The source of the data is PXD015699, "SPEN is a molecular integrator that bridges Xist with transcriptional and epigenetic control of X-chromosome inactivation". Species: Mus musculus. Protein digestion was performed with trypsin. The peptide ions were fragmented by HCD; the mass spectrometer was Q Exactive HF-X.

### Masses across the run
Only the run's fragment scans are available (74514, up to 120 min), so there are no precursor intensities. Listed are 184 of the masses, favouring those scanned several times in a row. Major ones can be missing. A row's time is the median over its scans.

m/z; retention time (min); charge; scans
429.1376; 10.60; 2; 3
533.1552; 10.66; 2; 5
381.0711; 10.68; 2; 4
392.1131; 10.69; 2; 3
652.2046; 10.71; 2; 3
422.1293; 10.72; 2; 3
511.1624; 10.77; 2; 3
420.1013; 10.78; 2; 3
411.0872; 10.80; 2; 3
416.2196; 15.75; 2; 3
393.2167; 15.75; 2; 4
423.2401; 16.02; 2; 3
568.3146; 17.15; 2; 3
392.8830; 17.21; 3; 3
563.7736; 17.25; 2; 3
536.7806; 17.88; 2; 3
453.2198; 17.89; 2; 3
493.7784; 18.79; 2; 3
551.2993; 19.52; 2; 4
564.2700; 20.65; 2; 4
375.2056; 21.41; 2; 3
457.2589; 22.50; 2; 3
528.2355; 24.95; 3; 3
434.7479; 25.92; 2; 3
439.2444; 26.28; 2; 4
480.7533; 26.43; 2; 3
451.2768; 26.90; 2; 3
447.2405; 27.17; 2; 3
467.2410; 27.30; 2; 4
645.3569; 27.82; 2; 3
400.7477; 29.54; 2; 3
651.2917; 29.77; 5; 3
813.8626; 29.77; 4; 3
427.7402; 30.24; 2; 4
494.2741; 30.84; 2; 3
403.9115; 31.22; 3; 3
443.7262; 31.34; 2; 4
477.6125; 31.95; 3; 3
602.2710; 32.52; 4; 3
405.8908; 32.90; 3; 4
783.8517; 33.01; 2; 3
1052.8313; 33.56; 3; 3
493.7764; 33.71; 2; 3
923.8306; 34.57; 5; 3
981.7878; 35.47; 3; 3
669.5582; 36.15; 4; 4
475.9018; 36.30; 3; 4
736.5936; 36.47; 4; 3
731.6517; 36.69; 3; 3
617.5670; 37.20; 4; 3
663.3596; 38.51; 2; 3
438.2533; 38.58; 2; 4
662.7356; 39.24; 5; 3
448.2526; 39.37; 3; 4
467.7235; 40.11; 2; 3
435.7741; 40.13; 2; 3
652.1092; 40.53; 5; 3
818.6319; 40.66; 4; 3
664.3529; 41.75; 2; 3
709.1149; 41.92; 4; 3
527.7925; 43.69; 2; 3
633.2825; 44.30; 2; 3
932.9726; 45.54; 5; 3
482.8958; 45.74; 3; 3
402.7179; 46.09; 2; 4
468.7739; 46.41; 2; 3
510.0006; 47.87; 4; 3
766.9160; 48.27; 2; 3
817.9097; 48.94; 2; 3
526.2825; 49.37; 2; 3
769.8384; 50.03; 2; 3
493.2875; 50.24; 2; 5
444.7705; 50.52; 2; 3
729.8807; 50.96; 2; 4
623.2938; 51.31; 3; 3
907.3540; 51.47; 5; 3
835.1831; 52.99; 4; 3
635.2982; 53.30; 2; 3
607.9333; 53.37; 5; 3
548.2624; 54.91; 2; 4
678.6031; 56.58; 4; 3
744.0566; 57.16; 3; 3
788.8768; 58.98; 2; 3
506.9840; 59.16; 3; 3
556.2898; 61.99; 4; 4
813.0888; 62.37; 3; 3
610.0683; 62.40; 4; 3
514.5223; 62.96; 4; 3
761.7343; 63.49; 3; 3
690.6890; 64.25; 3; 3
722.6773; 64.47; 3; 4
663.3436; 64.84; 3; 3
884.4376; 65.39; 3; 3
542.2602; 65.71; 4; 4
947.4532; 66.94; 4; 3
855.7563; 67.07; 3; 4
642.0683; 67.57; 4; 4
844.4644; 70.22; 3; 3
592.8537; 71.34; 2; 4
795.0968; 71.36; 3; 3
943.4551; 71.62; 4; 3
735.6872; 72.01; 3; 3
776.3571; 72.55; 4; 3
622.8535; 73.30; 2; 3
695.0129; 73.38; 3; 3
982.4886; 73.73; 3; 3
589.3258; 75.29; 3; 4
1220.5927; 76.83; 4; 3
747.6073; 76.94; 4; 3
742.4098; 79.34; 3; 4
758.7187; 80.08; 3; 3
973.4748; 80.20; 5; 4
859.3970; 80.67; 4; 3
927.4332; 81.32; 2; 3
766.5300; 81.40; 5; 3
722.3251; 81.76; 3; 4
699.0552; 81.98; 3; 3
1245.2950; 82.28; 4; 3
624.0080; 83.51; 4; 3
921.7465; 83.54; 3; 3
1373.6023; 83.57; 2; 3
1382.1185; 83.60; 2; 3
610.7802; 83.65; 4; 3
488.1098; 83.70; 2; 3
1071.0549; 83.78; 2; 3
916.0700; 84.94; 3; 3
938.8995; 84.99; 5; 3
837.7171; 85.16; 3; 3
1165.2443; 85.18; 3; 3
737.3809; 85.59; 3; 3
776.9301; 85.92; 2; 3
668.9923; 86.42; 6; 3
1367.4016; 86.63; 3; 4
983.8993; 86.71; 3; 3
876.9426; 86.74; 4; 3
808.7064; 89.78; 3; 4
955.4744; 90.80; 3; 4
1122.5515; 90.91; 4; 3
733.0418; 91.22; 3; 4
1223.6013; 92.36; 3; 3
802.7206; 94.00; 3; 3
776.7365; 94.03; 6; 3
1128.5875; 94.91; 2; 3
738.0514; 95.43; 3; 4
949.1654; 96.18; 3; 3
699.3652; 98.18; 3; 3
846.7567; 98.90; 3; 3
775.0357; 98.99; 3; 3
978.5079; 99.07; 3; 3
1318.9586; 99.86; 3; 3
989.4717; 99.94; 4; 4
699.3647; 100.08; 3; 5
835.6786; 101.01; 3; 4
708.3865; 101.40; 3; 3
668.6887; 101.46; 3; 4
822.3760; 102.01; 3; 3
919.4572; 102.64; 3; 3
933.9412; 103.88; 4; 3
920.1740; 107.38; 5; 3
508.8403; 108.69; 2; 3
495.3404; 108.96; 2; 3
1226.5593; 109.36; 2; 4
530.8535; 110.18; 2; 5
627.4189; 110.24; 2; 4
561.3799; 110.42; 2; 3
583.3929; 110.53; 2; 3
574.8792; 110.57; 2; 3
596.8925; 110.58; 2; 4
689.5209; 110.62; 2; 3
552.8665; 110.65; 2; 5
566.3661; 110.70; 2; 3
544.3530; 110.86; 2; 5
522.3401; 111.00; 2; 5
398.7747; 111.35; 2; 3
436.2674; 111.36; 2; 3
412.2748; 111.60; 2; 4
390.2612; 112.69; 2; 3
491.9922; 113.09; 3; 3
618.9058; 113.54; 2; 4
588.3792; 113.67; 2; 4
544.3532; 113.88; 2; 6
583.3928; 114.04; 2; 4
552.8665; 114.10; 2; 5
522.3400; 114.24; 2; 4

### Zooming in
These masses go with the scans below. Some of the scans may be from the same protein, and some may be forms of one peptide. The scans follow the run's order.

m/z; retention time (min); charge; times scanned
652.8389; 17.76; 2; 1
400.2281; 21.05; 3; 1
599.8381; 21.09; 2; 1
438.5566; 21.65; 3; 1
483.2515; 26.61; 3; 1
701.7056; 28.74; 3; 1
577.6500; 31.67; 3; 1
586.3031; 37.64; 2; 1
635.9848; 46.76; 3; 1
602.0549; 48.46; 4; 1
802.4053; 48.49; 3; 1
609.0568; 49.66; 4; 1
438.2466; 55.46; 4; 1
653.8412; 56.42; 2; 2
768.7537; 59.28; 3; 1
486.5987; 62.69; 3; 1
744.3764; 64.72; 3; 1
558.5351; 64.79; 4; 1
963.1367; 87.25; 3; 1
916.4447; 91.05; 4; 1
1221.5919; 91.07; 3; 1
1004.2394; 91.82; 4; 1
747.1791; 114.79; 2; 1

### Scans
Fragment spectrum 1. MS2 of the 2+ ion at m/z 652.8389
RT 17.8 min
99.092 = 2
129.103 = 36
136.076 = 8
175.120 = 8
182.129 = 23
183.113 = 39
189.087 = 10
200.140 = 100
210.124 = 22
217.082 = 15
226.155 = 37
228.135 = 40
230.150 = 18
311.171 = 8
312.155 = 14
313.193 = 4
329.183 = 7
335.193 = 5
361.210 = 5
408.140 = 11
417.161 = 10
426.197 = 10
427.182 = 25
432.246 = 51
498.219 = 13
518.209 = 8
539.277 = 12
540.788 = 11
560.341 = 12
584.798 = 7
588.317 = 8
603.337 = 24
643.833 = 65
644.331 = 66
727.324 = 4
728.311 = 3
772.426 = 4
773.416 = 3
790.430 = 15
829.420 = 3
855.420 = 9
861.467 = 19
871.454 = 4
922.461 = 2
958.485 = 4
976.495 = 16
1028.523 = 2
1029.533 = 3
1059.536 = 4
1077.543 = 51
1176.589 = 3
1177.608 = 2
Peak assignments: 335.193 = y3, 432.246 = y4, 560.341 = y5, 790.430 = y7, 861.467 = y8, 976.495 = y9, 1077.543 = y10, 539.277 = y10^2+, 228.135 = b2, 329.183 = b3, 189.087 = y2-H2O, 772.426 = y7-H2O, 958.485 = y9-H2O, 1059.536 = y10-H2O, 210.124 = b2-H2O, 311.171 = b3-H2O, 312.155 = b3-NH3, 426.197 = b4-H2O, 427.182 = b4-NH3, 498.219 = b5-NH3, 727.324 = b7-H2O, 728.311 = b7-NH3, 855.420 = b8-H2O, 540.788 = b10-H2O^2+, 584.798 = b11-NH3^2+, 200.140 = a2, 643.833 = parent-H2O^2+, 644.331 = parent-NH3^2+, 217.082 = internal-TD, 226.155 = internal-KP, 230.150 = internal-TK, 417.161 = internal-TDAE
Top candidate: QVTDAETKPKST
Confidence in the match: 0.99

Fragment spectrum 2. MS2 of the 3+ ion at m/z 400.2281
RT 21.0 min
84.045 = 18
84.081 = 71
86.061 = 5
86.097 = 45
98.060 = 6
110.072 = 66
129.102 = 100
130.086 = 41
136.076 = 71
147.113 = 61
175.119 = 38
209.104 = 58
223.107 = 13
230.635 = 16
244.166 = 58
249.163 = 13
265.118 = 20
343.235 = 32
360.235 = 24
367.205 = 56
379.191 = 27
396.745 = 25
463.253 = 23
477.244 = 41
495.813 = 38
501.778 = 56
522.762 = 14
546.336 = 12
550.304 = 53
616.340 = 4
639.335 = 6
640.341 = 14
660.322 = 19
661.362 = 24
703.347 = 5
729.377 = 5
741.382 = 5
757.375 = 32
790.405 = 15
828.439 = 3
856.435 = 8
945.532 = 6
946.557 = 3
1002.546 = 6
Peak assignments: 147.113 = y1, 343.235 = y3, 945.532 = y8, 1002.546 = y9, 501.778 = y9^2+, 550.304 = y10^2+, 367.205 = y10^3+, 856.435 = b8, 129.102 = y1-H2O, 130.086 = y1-NH3, 84.081 = Imm-K-NH3, 110.072 = Imm-H
Top candidate: VPGPDRPHPVK
Confidence in the match: 0.99

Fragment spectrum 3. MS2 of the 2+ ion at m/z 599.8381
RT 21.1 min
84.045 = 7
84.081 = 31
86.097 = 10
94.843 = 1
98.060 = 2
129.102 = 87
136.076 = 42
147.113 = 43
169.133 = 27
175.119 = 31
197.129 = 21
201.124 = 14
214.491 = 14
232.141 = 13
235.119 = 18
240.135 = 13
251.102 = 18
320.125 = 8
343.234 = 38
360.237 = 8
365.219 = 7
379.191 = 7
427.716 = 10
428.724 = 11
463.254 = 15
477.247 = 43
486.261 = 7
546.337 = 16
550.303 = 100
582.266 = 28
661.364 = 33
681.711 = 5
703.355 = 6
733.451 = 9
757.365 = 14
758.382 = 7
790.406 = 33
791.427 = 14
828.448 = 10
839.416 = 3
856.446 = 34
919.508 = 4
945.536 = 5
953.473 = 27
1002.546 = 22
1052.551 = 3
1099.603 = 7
The same neutral mass as scan 2, in a different charge state and at about the same time. Shared peaks include scan 2's b8, y1, y3, y8, y9 and y10^2+.
Peak assignments: 147.113 = y1, 343.234 = y3, 733.451 = y6, 945.536 = y8, 1002.546 = y9, 1099.603 = y10, 550.303 = y10^2+, 197.129 = b2, 856.446 = b8, 428.724 = b8^2+, 477.247 = b9^2+, 1052.551 = b10, 129.102 = y1-H2O, 839.416 = b8-NH3, 169.133 = a2, 828.448 = a8, 84.081 = Imm-K-NH3
Top candidate: VPGPDRPHPVK
Confidence in the match: 0.99

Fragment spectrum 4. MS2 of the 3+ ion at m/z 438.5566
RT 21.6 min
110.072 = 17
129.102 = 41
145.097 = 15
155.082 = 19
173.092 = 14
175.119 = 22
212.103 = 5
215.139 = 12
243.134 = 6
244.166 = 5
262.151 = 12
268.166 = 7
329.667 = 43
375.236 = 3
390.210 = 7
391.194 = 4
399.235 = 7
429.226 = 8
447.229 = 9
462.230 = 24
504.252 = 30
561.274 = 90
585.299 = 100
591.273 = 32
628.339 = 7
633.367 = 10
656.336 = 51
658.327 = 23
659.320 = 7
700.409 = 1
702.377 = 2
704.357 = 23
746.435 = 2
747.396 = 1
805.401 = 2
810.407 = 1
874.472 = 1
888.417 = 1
Peak assignments: 175.119 = y1, 390.210 = y4, 447.229 = y5, 504.252 = y6, 561.274 = y7, 658.327 = y8, 329.667 = y8^2+, 399.235 = b3, 585.299 = b5, 656.336 = b6, 810.407 = b8, 628.339 = a6, 155.082 = internal-PG, 212.103 = internal-PGG, 215.139 = internal-EL-CO, 243.134 = internal-EL
Top candidate: RELADAPGGGGGTR
Confidence in the match: 0.99

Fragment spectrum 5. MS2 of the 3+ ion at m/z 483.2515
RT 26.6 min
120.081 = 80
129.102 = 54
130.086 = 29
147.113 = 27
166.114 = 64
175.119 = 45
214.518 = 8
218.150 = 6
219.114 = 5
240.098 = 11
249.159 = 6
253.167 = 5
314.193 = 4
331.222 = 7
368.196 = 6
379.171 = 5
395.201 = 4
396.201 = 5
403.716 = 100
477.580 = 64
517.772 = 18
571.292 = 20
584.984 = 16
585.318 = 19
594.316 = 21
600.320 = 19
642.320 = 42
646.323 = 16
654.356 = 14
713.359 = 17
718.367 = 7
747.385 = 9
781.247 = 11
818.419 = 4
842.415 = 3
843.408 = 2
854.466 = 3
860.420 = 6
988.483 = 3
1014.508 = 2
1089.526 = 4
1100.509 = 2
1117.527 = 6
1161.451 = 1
Peak assignments: 175.119 = y1, 331.222 = y2, 166.114 = y2^2+, 368.196 = y5^2+, 403.716 = y6^2+, 517.772 = y8^2+, 642.320 = b5, 713.359 = b6, 860.420 = b7, 988.483 = b8, 1117.527 = b9, 314.193 = y2-NH3, 571.292 = y4-NH3, 718.367 = y5-NH3, 395.201 = y6-NH3^2+, 240.098 = b2-H2O, 396.201 = b3-H2O, 842.415 = b7-H2O, 1100.509 = b9-NH3, 1089.526 = a9, 477.580 = parent-NH3^3+, 219.114 = internal-AF, 120.081 = Imm-F
Top candidate: EQRLDAFQERR
Confidence in the match: 0.99

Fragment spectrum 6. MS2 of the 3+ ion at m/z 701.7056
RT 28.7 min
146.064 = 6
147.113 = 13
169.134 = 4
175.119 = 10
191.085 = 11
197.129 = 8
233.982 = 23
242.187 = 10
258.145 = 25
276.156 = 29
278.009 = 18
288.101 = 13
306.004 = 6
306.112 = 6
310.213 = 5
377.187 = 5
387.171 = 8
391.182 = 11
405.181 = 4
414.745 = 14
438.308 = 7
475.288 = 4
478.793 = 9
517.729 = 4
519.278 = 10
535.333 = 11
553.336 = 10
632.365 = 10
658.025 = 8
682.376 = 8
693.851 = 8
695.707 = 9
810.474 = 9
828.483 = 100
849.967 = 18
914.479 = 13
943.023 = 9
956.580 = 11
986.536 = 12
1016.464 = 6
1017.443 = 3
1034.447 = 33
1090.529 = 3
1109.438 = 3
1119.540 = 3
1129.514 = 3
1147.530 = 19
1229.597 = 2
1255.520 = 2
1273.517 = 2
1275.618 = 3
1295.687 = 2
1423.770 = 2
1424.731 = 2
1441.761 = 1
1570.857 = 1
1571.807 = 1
Peak assignments: 147.113 = y1, 276.156 = y2, 391.182 = y3, 519.278 = y4, 632.365 = y5, 828.483 = y7, 414.745 = y7^2+, 956.580 = y8, 478.793 = y8^2+, 535.333 = y9^2+, 849.967 = y14^2+, 943.023 = y16^2+, 986.536 = y17^2+, 658.025 = y17^3+, 306.112 = b3, 405.181 = b4, 1034.447 = b9, 517.729 = b9^2+, 1147.530 = b10, 1275.618 = b11, 914.479 = b16^2+, 258.145 = y2-H2O, 810.474 = y7-H2O, 1423.770 = y12-H2O, 288.101 = b3-H2O, 387.171 = b4-H2O, 1129.514 = b10-H2O, 191.085 = a2, 377.187 = a4, 1119.540 = a10, 695.707 = parent-H2O^3+, 169.134 = internal-PV-CO, 197.129 = internal-PV, 242.187 = internal-IK, 310.213 = internal-PVI, 438.308 = internal-IKPV, 553.336 = internal-PVIKD, 682.376 = internal-PVIKDE
Top candidate: MSSVKEEQDIKPVIKDEK
Confidence in the match: 0.99

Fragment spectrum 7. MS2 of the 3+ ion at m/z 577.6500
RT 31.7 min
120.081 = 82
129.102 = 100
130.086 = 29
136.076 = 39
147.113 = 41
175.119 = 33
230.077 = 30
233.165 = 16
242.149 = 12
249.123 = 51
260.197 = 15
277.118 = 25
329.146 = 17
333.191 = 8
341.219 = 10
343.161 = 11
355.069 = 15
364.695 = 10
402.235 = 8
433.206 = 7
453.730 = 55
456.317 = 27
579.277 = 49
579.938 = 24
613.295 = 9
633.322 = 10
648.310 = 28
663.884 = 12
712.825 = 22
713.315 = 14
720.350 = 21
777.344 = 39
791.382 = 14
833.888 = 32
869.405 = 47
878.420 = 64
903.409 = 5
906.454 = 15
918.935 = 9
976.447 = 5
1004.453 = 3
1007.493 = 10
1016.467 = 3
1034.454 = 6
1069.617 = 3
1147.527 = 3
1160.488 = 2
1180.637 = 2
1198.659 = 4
Compared with scan 6, this peptide measures about 372.17 Da lighter. The peaks in common include scan 6's b10 and y1. Shifted by that mass, divided by the ion's charge: scan 6's y5 to 260.197 (y2 here), y7 to 456.317 (y4 here), y14^2+ to 663.884 (y11^2+ here).
Peak assignments: 147.113 = y1, 260.197 = y2, 456.317 = y4, 1069.617 = y9, 1198.659 = y10, 663.884 = y11^2+, 1147.527 = b10, 129.102 = y1-H2O, 130.086 = y1-NH3
Top candidate: MSSVKEEQDIKPVIK
Confidence in the match: 0.90

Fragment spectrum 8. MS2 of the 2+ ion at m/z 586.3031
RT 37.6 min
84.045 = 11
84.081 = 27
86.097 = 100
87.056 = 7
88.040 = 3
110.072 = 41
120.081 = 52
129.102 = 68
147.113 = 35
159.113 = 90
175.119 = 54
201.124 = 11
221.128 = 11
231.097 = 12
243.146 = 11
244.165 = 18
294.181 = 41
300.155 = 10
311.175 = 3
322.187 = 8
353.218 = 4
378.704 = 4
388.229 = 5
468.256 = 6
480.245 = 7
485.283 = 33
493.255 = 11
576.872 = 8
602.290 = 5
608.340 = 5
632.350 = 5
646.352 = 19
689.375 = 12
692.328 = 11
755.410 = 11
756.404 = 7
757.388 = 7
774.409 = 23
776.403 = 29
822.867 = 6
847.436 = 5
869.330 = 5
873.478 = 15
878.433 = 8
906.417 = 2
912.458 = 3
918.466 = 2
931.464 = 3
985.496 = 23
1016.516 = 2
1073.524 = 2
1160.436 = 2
Peak assignments: 147.113 = y1, 294.181 = y2, 480.245 = y4, 608.340 = y5, 755.410 = y6, 985.496 = y8, 493.255 = y8^2+, 878.433 = b8, 129.102 = y1-H2O, 159.113 = a2, 84.045 = Imm-E-H2O, 84.081 = Imm-K-NH3, 88.040 = Imm-D, 120.081 = Imm-F
Top candidate: SVTEFKADFK
Confidence in the match: 0.99

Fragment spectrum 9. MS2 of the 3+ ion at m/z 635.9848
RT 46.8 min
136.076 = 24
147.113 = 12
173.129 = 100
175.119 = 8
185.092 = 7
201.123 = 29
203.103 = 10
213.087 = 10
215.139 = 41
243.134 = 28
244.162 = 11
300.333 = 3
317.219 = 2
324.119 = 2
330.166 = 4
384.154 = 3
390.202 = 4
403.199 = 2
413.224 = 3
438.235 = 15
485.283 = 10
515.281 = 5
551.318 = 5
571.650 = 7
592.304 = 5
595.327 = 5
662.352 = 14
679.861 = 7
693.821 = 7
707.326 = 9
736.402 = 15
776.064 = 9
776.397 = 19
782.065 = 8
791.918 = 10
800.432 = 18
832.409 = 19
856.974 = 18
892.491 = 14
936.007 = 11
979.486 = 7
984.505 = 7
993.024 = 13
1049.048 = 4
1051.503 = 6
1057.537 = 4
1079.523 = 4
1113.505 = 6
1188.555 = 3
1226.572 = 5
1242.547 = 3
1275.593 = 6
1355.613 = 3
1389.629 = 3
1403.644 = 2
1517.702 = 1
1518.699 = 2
Peak assignments: 147.113 = y1, 438.235 = y3, 551.318 = y4, 1051.503 = y8, 1188.555 = y9, 1275.593 = y10, 1403.644 = y11, 832.409 = y13^2+, 243.134 = b2, 390.202 = b3, 1226.572 = b10, 1355.613 = b11, 662.352 = y5-H2O, 693.821 = y11-NH3^2+, 215.139 = a2, 136.076 = Imm-Y
Top candidate: IEFLQSHENQEIYQK
Confidence in the match: 0.99
Probable co-eluting peptide: KGTDIM(ox)YTGTLDCWRK [z=3] - 515.281 = b5, 592.304 = y4, 707.326 = y5, 1079.523 = y9, 1389.629 = y11

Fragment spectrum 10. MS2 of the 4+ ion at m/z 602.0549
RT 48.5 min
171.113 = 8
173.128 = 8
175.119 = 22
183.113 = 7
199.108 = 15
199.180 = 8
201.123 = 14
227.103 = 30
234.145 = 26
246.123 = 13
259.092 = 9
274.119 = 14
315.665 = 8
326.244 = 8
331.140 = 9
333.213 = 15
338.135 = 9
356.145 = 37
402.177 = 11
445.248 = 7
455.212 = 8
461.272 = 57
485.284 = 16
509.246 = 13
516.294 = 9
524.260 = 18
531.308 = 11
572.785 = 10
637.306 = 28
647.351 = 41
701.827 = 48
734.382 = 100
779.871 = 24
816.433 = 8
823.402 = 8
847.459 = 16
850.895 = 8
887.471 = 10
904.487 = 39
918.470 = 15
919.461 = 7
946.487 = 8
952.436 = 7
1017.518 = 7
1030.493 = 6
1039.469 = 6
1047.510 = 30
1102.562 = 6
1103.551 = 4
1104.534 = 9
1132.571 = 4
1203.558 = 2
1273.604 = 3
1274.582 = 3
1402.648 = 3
Peak assignments: 234.145 = y2, 333.213 = y3, 461.272 = y5, 647.351 = y6, 734.382 = y7, 847.459 = y8, 904.487 = y9, 918.470 = b8, 1047.510 = b9, 524.260 = b9^2+, 572.785 = b10^2+, 1273.604 = b11, 637.306 = b11^2+, 1402.648 = b12, 701.827 = b12^2+, 779.871 = b14^2+, 315.665 = y6-NH3^2+, 183.113 = b2-NH3, 171.113 = internal-GI, 173.128 = internal-IS-CO, 199.108 = internal-EP-CO, 201.123 = internal-IS, 227.103 = internal-EP, 246.123 = internal-SW-CO, 259.092 = internal-EE, 274.119 = internal-SW, 331.140 = internal-SWG, 338.135 = internal-EPE-H2O, 356.145 = internal-EPE, 402.177 = internal-SWGA, 455.212 = internal-PEEV
Top candidate: KAFKEEGQEPEEVGISWGAVSK
Confidence in the match: 0.99

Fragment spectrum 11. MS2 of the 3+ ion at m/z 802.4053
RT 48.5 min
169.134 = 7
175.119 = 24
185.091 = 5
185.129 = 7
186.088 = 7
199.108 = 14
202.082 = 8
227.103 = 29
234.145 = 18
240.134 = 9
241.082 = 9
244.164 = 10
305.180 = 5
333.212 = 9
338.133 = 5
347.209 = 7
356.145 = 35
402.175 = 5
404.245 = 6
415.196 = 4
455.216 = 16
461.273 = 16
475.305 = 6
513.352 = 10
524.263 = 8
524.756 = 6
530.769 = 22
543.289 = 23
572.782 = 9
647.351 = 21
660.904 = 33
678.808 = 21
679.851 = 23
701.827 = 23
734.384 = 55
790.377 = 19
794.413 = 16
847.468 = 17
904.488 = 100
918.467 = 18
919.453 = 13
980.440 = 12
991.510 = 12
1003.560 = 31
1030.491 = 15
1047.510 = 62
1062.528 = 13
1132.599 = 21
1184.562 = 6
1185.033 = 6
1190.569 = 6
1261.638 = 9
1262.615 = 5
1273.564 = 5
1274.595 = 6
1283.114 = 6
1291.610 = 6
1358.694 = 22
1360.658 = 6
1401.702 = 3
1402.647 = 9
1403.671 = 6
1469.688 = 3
The same neutral mass as scan 10, at another charge and at about the same time. Shared peaks include that scan's b12^2+, y2, y3, y5, y6, y7, y8 and y9.
Peak assignments: 234.145 = y2, 333.212 = y3, 461.273 = y5, 647.351 = y6, 734.384 = y7, 847.468 = y8, 904.488 = y9, 1003.560 = y10, 1132.599 = y11, 1261.638 = y12, 1358.694 = y13, 679.851 = y13^2+, 347.209 = b3, 475.305 = b4, 918.467 = b8, 1047.510 = b9, 524.263 = b9^2+, 572.782 = b10^2+, 1402.647 = b12, 701.827 = b12^2+, 1030.491 = b9-NH3, 186.088 = internal-GQ, 199.108 = internal-EP-CO, 227.103 = internal-EP, 338.133 = internal-EPE-H2O, 356.145 = internal-EPE, 402.175 = internal-SWGA, 455.216 = internal-PEEV
Top candidate: KAFKEEGQEPEEVGISWGAVSK
Confidence in the match: 0.99

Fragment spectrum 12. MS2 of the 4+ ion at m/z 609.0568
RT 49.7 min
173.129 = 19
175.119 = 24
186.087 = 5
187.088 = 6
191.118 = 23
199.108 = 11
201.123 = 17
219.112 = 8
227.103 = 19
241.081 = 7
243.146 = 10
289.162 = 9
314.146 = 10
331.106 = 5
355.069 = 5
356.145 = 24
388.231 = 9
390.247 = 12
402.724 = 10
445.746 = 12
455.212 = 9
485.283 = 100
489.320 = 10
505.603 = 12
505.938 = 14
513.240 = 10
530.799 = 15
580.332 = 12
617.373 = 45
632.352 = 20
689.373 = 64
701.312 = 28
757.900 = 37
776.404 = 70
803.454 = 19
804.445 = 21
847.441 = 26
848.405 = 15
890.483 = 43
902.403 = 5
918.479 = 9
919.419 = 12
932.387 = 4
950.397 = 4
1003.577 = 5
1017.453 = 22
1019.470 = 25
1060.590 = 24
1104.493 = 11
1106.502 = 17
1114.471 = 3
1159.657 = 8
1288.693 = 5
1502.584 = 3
Peak assignments: 175.119 = y1, 390.247 = y3, 489.320 = y4, 617.373 = y6, 803.454 = y7, 890.483 = y8, 445.746 = y8^2+, 1003.577 = y9, 1060.590 = y10, 530.799 = y10^2+, 1159.657 = y11, 580.332 = y11^2+, 1288.693 = y12, 757.900 = y14^2+, 505.603 = y14^3+, 219.112 = b2, 919.419 = b8, 191.118 = a2, 356.145 = internal-EPE, 455.212 = internal-PEEV, 505.938 = y14^3+ M+1
Top candidate: AFKEEGQEPEEVGISWGAVSKR
Confidence in the match: 0.99

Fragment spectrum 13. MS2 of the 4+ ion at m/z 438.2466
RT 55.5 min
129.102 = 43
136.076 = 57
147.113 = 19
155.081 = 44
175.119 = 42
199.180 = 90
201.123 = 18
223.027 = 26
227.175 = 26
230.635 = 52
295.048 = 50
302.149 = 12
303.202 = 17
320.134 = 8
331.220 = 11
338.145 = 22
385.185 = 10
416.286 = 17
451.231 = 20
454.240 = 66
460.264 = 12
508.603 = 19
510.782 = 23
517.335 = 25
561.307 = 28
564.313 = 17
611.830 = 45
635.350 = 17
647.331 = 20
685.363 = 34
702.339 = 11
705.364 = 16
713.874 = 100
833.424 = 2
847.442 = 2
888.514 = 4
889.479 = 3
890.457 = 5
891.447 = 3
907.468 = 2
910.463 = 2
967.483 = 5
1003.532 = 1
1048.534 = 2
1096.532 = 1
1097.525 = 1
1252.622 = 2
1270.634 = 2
Peak assignments: 175.119 = y1, 331.220 = y2, 460.264 = y3, 230.635 = y3^2+, 907.468 = y7, 454.240 = y7^2+, 510.782 = y8^2+, 561.307 = y9^2+, 611.830 = y10^2+, 685.363 = y11^2+, 713.874 = y12^2+, 508.603 = y13^3+, 227.175 = b2, 833.424 = y6-NH3, 1003.532 = y8-NH3, 705.364 = y12-NH3^2+, 199.180 = a2, 155.081 = internal-PG, 302.149 = internal-PGF
Top candidate: LLPGFTTLGFKDERR
Confidence in the match: 0.99
Probable co-eluting peptide: EHALLAYTLGVK [z=3] - 147.113 = y1, 303.202 = y3, 338.145 = b3, 416.286 = y4, 451.231 = b4, 517.335 = y5, 564.313 = b5, 635.350 = b6

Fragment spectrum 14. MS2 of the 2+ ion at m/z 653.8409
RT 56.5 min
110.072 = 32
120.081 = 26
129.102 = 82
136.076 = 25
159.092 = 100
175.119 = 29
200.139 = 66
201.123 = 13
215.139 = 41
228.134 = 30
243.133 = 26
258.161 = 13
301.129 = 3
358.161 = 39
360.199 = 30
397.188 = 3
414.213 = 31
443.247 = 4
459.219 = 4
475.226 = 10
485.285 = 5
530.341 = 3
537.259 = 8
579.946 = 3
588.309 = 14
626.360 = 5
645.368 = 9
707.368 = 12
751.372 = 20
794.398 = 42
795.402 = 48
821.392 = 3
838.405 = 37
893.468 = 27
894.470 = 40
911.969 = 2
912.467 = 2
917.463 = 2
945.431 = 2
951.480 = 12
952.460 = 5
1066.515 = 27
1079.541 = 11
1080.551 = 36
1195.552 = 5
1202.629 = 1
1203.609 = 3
Peak assignments: 175.119 = y1, 537.259 = y5, 707.368 = y7, 794.398 = y8, 893.468 = y9, 1079.541 = y10, 228.134 = b2, 414.213 = b3, 588.309 = y11-NH3^2+, 397.188 = b3-NH3, 200.139 = a2, 159.092 = Imm-W
Top candidate: NLWVSGLSSSTR
Confidence in the match: 0.99

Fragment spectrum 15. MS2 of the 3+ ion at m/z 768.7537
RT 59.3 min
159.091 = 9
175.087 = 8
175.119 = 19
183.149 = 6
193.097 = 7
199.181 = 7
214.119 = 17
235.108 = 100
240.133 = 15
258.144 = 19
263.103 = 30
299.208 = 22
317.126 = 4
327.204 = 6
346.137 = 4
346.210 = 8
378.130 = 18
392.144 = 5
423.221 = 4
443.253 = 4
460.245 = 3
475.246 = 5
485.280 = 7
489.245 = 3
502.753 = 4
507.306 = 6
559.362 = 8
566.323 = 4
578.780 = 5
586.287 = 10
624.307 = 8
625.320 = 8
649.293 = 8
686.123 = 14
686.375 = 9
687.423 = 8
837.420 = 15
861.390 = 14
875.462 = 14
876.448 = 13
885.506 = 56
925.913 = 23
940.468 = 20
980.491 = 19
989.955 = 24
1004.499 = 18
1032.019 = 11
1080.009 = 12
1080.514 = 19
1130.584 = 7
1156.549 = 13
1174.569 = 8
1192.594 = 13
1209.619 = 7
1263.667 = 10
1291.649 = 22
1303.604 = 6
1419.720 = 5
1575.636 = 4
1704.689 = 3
Peak assignments: 346.210 = y3, 475.246 = y4, 885.506 = y8, 443.253 = y8^2+, 507.306 = y9^2+, 649.293 = b5, 875.462 = b7, 1004.499 = b8, 502.753 = b8^2+, 1192.594 = b10, 1291.649 = b11, 1419.720 = b12, 258.144 = y2-NH3, 1174.569 = b10-H2O
Top candidate: YDRVDIIETSVKPSILEAQK
Confidence in the match: 0.90

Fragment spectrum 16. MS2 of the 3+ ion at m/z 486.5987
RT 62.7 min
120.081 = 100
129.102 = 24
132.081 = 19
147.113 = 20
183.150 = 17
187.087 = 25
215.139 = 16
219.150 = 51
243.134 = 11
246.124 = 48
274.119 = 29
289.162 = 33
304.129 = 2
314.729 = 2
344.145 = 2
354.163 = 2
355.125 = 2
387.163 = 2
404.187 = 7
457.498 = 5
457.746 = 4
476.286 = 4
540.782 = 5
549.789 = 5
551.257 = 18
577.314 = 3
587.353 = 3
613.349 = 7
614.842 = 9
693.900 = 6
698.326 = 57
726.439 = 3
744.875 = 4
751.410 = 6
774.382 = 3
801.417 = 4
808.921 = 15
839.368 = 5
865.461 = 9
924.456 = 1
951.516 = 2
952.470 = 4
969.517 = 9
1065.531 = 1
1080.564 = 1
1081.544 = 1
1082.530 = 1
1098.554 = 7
Peak assignments: 147.113 = y1, 476.286 = y4, 613.349 = y5, 726.439 = y6, 969.517 = y8, 1098.554 = y9, 549.789 = y9^2+, 129.102 = y1-H2O, 951.516 = y8-H2O, 1080.564 = y9-H2O, 1081.544 = y9-NH3, 540.782 = y9-H2O^2+, 219.150 = a2, 120.081 = Imm-F
Top candidate: FVIEENLHCIIK
Confidence in the match: 0.99

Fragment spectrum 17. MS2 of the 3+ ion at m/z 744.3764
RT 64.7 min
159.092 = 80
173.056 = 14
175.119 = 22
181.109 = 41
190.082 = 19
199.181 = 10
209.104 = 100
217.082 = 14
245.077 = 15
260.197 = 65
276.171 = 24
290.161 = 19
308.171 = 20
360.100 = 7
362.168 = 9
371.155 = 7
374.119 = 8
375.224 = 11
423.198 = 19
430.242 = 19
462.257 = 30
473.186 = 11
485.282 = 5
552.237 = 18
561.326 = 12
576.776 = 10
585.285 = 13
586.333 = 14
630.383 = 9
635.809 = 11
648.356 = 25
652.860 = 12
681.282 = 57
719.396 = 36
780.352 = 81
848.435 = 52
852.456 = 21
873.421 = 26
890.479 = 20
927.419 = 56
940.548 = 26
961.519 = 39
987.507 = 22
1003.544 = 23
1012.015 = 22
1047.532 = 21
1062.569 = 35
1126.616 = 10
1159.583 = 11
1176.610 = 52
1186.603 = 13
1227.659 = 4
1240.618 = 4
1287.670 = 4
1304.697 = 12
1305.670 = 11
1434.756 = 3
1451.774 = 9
Peak assignments: 260.197 = y2, 375.224 = y3, 462.257 = y4, 561.326 = y5, 648.356 = y6, 719.396 = y7, 848.435 = y8, 961.519 = y9, 1062.569 = y10, 1176.610 = y11, 1304.697 = y12, 652.860 = y12^2+, 1451.774 = y13, 1012.015 = y18^2+, 1047.532 = y19^2+, 209.104 = b2, 308.171 = b3, 423.198 = b4, 552.237 = b5, 681.282 = b6, 780.352 = b7, 927.419 = b8, 585.285 = b10^2+, 635.809 = b11^2+, 1159.583 = y11-NH3, 1287.670 = y12-NH3, 1434.756 = y13-NH3, 290.161 = b3-H2O, 181.109 = a2, 217.082 = internal-DE-CO, 245.077 = internal-DE, 276.171 = internal-FK, 374.119 = internal-DEE, 473.186 = internal-VDEE
Top candidate: HAVDEEVFKNTLEASVSDLK
Confidence in the match: 0.99

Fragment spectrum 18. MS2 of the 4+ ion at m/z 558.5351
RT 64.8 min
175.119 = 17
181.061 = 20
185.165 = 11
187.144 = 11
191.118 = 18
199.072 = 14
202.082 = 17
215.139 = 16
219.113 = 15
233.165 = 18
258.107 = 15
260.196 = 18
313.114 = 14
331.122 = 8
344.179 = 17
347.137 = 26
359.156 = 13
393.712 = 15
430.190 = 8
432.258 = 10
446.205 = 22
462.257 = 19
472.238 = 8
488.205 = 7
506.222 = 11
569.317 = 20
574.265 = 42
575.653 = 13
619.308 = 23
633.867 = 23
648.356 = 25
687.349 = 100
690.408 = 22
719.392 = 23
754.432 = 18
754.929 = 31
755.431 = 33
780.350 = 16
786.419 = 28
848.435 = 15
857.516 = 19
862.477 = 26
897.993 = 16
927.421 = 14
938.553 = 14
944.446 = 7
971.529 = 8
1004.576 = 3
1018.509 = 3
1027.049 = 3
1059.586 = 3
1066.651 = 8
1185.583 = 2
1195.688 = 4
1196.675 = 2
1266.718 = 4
Same neutral mass as scan 17, at another charge and at about the same time. Recurring here: scan 17's b7, b8, y2, y4, y6, y7 and y8.
Peak assignments: 260.196 = y2, 462.257 = y4, 648.356 = y6, 719.392 = y7, 848.435 = y8, 780.350 = b7, 927.421 = b8
Top candidate: HAVDEEVFKNTLEASVSDLK
Confidence in the match: 0.90

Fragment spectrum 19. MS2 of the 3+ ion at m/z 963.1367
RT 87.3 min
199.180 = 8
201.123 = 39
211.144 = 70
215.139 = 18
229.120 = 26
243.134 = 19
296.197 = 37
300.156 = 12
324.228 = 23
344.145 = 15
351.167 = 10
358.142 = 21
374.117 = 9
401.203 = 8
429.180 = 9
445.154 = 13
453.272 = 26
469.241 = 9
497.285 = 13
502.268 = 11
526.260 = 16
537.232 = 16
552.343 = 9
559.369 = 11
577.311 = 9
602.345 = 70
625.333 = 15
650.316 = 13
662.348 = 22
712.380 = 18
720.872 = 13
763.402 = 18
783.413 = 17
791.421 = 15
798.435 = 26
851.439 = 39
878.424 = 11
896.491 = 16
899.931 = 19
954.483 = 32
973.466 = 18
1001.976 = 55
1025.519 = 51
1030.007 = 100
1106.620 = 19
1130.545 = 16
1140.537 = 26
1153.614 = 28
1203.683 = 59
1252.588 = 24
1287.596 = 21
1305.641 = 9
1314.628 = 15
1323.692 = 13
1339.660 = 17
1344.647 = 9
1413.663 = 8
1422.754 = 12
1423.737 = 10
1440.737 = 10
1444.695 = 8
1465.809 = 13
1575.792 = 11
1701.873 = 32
Peak assignments: 351.167 = y3, 537.232 = y5, 650.316 = y6, 763.402 = y7, 878.424 = y8, 1701.873 = y15, 851.439 = y15^2+, 1030.007 = y18^2+, 1287.596 = y23^2+, 201.123 = b2, 296.197 = b3-H2O, 300.156 = internal-LAD, 358.142 = internal-PME, 374.117 = internal-DEE, 401.203 = internal-TLAD, 429.180 = internal-EAPM, 445.154 = internal-ADEE
Top candidate: VTLADEEAPMEPENEKILDILGETCK
Confidence in the match: 0.90
Probable co-eluting peptide: VEVPGTFVGPPSM(ox)PSGMPPLLASQPQPR [z=3] - 229.120 = b2, 497.285 = y4, 783.413 = y7, 896.491 = y8, 1203.683 = y11

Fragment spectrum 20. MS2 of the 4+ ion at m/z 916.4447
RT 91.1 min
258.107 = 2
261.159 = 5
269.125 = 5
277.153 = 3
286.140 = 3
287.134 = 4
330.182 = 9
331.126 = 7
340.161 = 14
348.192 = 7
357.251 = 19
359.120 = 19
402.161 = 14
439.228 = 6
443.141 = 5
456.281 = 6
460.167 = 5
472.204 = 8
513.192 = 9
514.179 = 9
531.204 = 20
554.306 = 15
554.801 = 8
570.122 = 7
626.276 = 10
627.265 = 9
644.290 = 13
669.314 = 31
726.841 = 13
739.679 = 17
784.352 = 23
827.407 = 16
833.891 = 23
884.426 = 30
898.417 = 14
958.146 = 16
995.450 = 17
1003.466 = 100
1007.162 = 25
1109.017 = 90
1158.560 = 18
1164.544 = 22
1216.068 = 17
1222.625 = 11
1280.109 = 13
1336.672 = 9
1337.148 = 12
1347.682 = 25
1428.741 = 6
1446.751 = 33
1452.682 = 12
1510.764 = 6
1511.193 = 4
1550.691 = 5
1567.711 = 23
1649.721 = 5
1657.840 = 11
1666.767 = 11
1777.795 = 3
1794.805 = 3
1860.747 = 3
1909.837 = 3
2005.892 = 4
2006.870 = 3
Peak assignments: 357.251 = y3, 554.306 = y9^2+, 1222.625 = y10, 1452.682 = y12, 726.841 = y12^2+, 1567.711 = y13, 784.352 = y13^2+, 1666.767 = y14, 833.891 = y14^2+, 1794.805 = y15, 2005.892 = y17, 1003.466 = y17^2+, 669.314 = y17^3+, 1109.017 = y19^2+, 739.679 = y19^3+, 1158.560 = y20^2+, 1216.068 = y21^2+, 1280.109 = y22^2+, 1336.672 = y23^2+, 958.146 = y25^3+, 1007.162 = y26^3+, 287.134 = b3, 402.161 = b4, 531.204 = b5, 644.290 = b6, 1347.682 = b12, 1446.751 = b13, 1657.840 = b15, 1550.691 = y13-NH3, 1649.721 = y14-NH3, 1777.795 = y15-NH3, 269.125 = b3-H2O, 513.192 = b5-H2O, 514.179 = b5-NH3, 626.276 = b6-H2O, 627.265 = b6-NH3, 1428.741 = b13-H2O, 261.159 = internal-IF, 330.182 = internal-IFS-H2O, 331.126 = internal-TND, 340.161 = internal-PNQ, 348.192 = internal-IFS, 359.120 = internal-NDE, 439.228 = internal-PNQV, 456.281 = internal-LKDV, 460.167 = internal-TNDE, 472.204 = internal-NDEI
Top candidate: ATNDEIFSILKDVPNPNQVDDDDEGFRFNPLK
Confidence in the match: 0.99

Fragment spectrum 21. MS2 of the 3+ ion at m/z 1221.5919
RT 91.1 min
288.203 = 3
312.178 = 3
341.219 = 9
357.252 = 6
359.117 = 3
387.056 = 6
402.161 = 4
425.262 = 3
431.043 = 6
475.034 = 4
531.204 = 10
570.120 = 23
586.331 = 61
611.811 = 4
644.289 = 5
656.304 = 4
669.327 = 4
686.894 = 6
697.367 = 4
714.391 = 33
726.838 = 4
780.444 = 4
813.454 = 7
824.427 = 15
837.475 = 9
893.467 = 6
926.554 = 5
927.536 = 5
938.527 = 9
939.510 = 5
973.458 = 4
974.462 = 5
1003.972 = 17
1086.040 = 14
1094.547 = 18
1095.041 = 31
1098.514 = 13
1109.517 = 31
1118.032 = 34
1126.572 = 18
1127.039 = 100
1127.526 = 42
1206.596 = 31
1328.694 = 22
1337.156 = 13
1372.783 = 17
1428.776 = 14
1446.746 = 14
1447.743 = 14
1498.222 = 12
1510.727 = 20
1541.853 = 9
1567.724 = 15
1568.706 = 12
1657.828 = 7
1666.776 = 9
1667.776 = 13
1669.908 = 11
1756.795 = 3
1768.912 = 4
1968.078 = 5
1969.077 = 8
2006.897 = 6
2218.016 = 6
Same neutral mass as scan 20, in a different charge state and at about the same time. Recurring here: scan 20's b5, b6, b13, b15, y3, y12^2+, y13 and y14.
Peak assignments: 357.252 = y3, 611.811 = y10^2+, 669.327 = y11^2+, 726.838 = y12^2+, 1567.724 = y13, 1666.776 = y14, 402.161 = b4, 531.204 = b5, 644.289 = b6, 1446.746 = b13, 1657.828 = b15, 973.458 = b9-H2O, 974.462 = b9-NH3, 1447.743 = b13 M+1, 1667.776 = y14 M+1
Top candidate: ATNDEIFSILKDVPNPNQVDDDDEGFRFNPLK
Confidence in the match: 0.90

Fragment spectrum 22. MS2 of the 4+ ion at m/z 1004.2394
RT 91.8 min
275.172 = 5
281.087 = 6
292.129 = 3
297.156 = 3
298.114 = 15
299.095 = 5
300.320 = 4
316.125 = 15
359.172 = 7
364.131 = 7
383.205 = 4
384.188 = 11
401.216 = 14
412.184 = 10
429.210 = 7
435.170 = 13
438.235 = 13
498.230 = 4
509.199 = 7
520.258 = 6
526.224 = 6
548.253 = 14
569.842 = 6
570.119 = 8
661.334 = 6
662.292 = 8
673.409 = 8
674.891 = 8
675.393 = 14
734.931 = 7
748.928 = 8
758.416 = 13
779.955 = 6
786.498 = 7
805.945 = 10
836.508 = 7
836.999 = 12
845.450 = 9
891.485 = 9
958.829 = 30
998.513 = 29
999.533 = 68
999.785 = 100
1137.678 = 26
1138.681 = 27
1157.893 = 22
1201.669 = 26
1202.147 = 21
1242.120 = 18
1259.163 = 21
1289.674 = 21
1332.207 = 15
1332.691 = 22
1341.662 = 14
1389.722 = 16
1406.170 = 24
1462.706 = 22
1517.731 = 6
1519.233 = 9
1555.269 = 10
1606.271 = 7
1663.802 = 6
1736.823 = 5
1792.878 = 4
Peak assignments: 275.172 = y2, 438.235 = y3, 1663.802 = y13, 1792.878 = y14, 1341.662 = y22^2+, 1406.170 = y23^2+, 1462.706 = y24^2+, 1519.233 = y25^2+, 1606.271 = y27^2+, 1157.893 = y29^3+, 316.125 = b4, 429.210 = b5, 298.114 = b4-H2O, 299.095 = b4-NH3, 412.184 = b5-NH3, 526.224 = b6-NH3, 401.216 = a5, 292.129 = internal-AYG, 364.131 = internal-PYC, 435.170 = internal-PYCA, 548.253 = internal-PYCAL, 661.334 = internal-PYCALI
Top candidate: NGSGINPYCALIEEAYGLDKIEFLQSHENQEIYQK
Confidence in the match: 0.90

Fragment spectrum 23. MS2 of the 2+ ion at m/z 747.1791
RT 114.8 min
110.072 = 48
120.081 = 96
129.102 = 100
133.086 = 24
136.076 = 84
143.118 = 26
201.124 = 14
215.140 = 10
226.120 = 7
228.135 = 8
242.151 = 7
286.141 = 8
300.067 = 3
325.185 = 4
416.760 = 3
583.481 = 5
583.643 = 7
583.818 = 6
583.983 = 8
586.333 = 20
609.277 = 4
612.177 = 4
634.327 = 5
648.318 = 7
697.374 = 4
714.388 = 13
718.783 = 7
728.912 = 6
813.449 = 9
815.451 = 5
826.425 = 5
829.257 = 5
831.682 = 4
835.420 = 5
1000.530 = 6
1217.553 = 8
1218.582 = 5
Peak assignments: none
Top candidate: no confident match

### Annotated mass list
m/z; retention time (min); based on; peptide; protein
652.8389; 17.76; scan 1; QVTDAETKPKST; Bub3
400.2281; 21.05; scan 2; VPGPDRPHPVK; Safb2
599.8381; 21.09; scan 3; VPGPDRPHPVK; Safb2
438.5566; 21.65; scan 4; RELADAPGGGGGTR; Safb2
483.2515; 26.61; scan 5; EQRLDAFQERR; Safb2
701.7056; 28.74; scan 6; MSSVKEEQDIKPVIKDEK; Safb2
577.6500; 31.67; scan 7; MSSVKEEQDIKPVIK; Safb2
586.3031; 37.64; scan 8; SVTEFKADFK; Brd9
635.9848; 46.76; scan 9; IEFLQSHENQEIYQK; Kpna1 (or a close relative)
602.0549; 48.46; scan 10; KAFKEEGQEPEEVGISWGAVSK; Safb2
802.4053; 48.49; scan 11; KAFKEEGQEPEEVGISWGAVSK; Safb2
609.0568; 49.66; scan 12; AFKEEGQEPEEVGISWGAVSKR; Safb2
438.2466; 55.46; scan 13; LLPGFTTLGFKDERR; Brd9
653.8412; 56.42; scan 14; NLWVSGLSSSTR; Safb2
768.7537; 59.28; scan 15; YDRVDIIETSVKPSILEAQK; Elp1
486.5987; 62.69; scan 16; FVIEENLHCIIK; Ncbp1
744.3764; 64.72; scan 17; HAVDEEVFKNTLEASVSDLK; Safb2
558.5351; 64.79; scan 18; HAVDEEVFKNTLEASVSDLK; Safb2
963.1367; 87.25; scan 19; VTLADEEAPMEPENEKILDILGETCK; Safb2
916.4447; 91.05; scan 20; ATNDEIFSILKDVPNPNQVDDDDEGFRFNPLK; Ncbp1
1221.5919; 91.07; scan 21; ATNDEIFSILKDVPNPNQVDDDDEGFRFNPLK; Ncbp1
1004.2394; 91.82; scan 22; NGSGINPYCALIEEAYGLDKIEFLQSHENQEIYQK; Kpna1
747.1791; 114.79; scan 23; unknown; -

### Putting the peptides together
- Scans 2, 3, 4, 5, 6, 7, 10, 11, 12, 14, 17, 18 and 19: 10 peptides of Scaffold attachment factor B2 (Safb2, Q80YR5). These scans cover residues 57-79, 175-220, 311-324, 425-442, 452-463, 548-558 and 690-700 of its 991 residues.
- Scans 8 and 13: 2 peptides of Bromodomain-containing protein 9 (Brd9, Q3UQU0). These scans cover residues 197-206 and 362-376 of its 596 residues.
- Scans 9 and 22: 2 peptides of Importin subunit alpha-5 (Kpna1, Q60960). These scans cover residues 461-495 of its 538 residues. 1 of the peptides could also come from a close relative.
- Scans 16, 20 and 21: 2 peptides of Nuclear cap-binding protein subunit 1 (Ncbp1, Q3UYV9). These scans cover residues 312-323 and 512-543 of its 790 residues.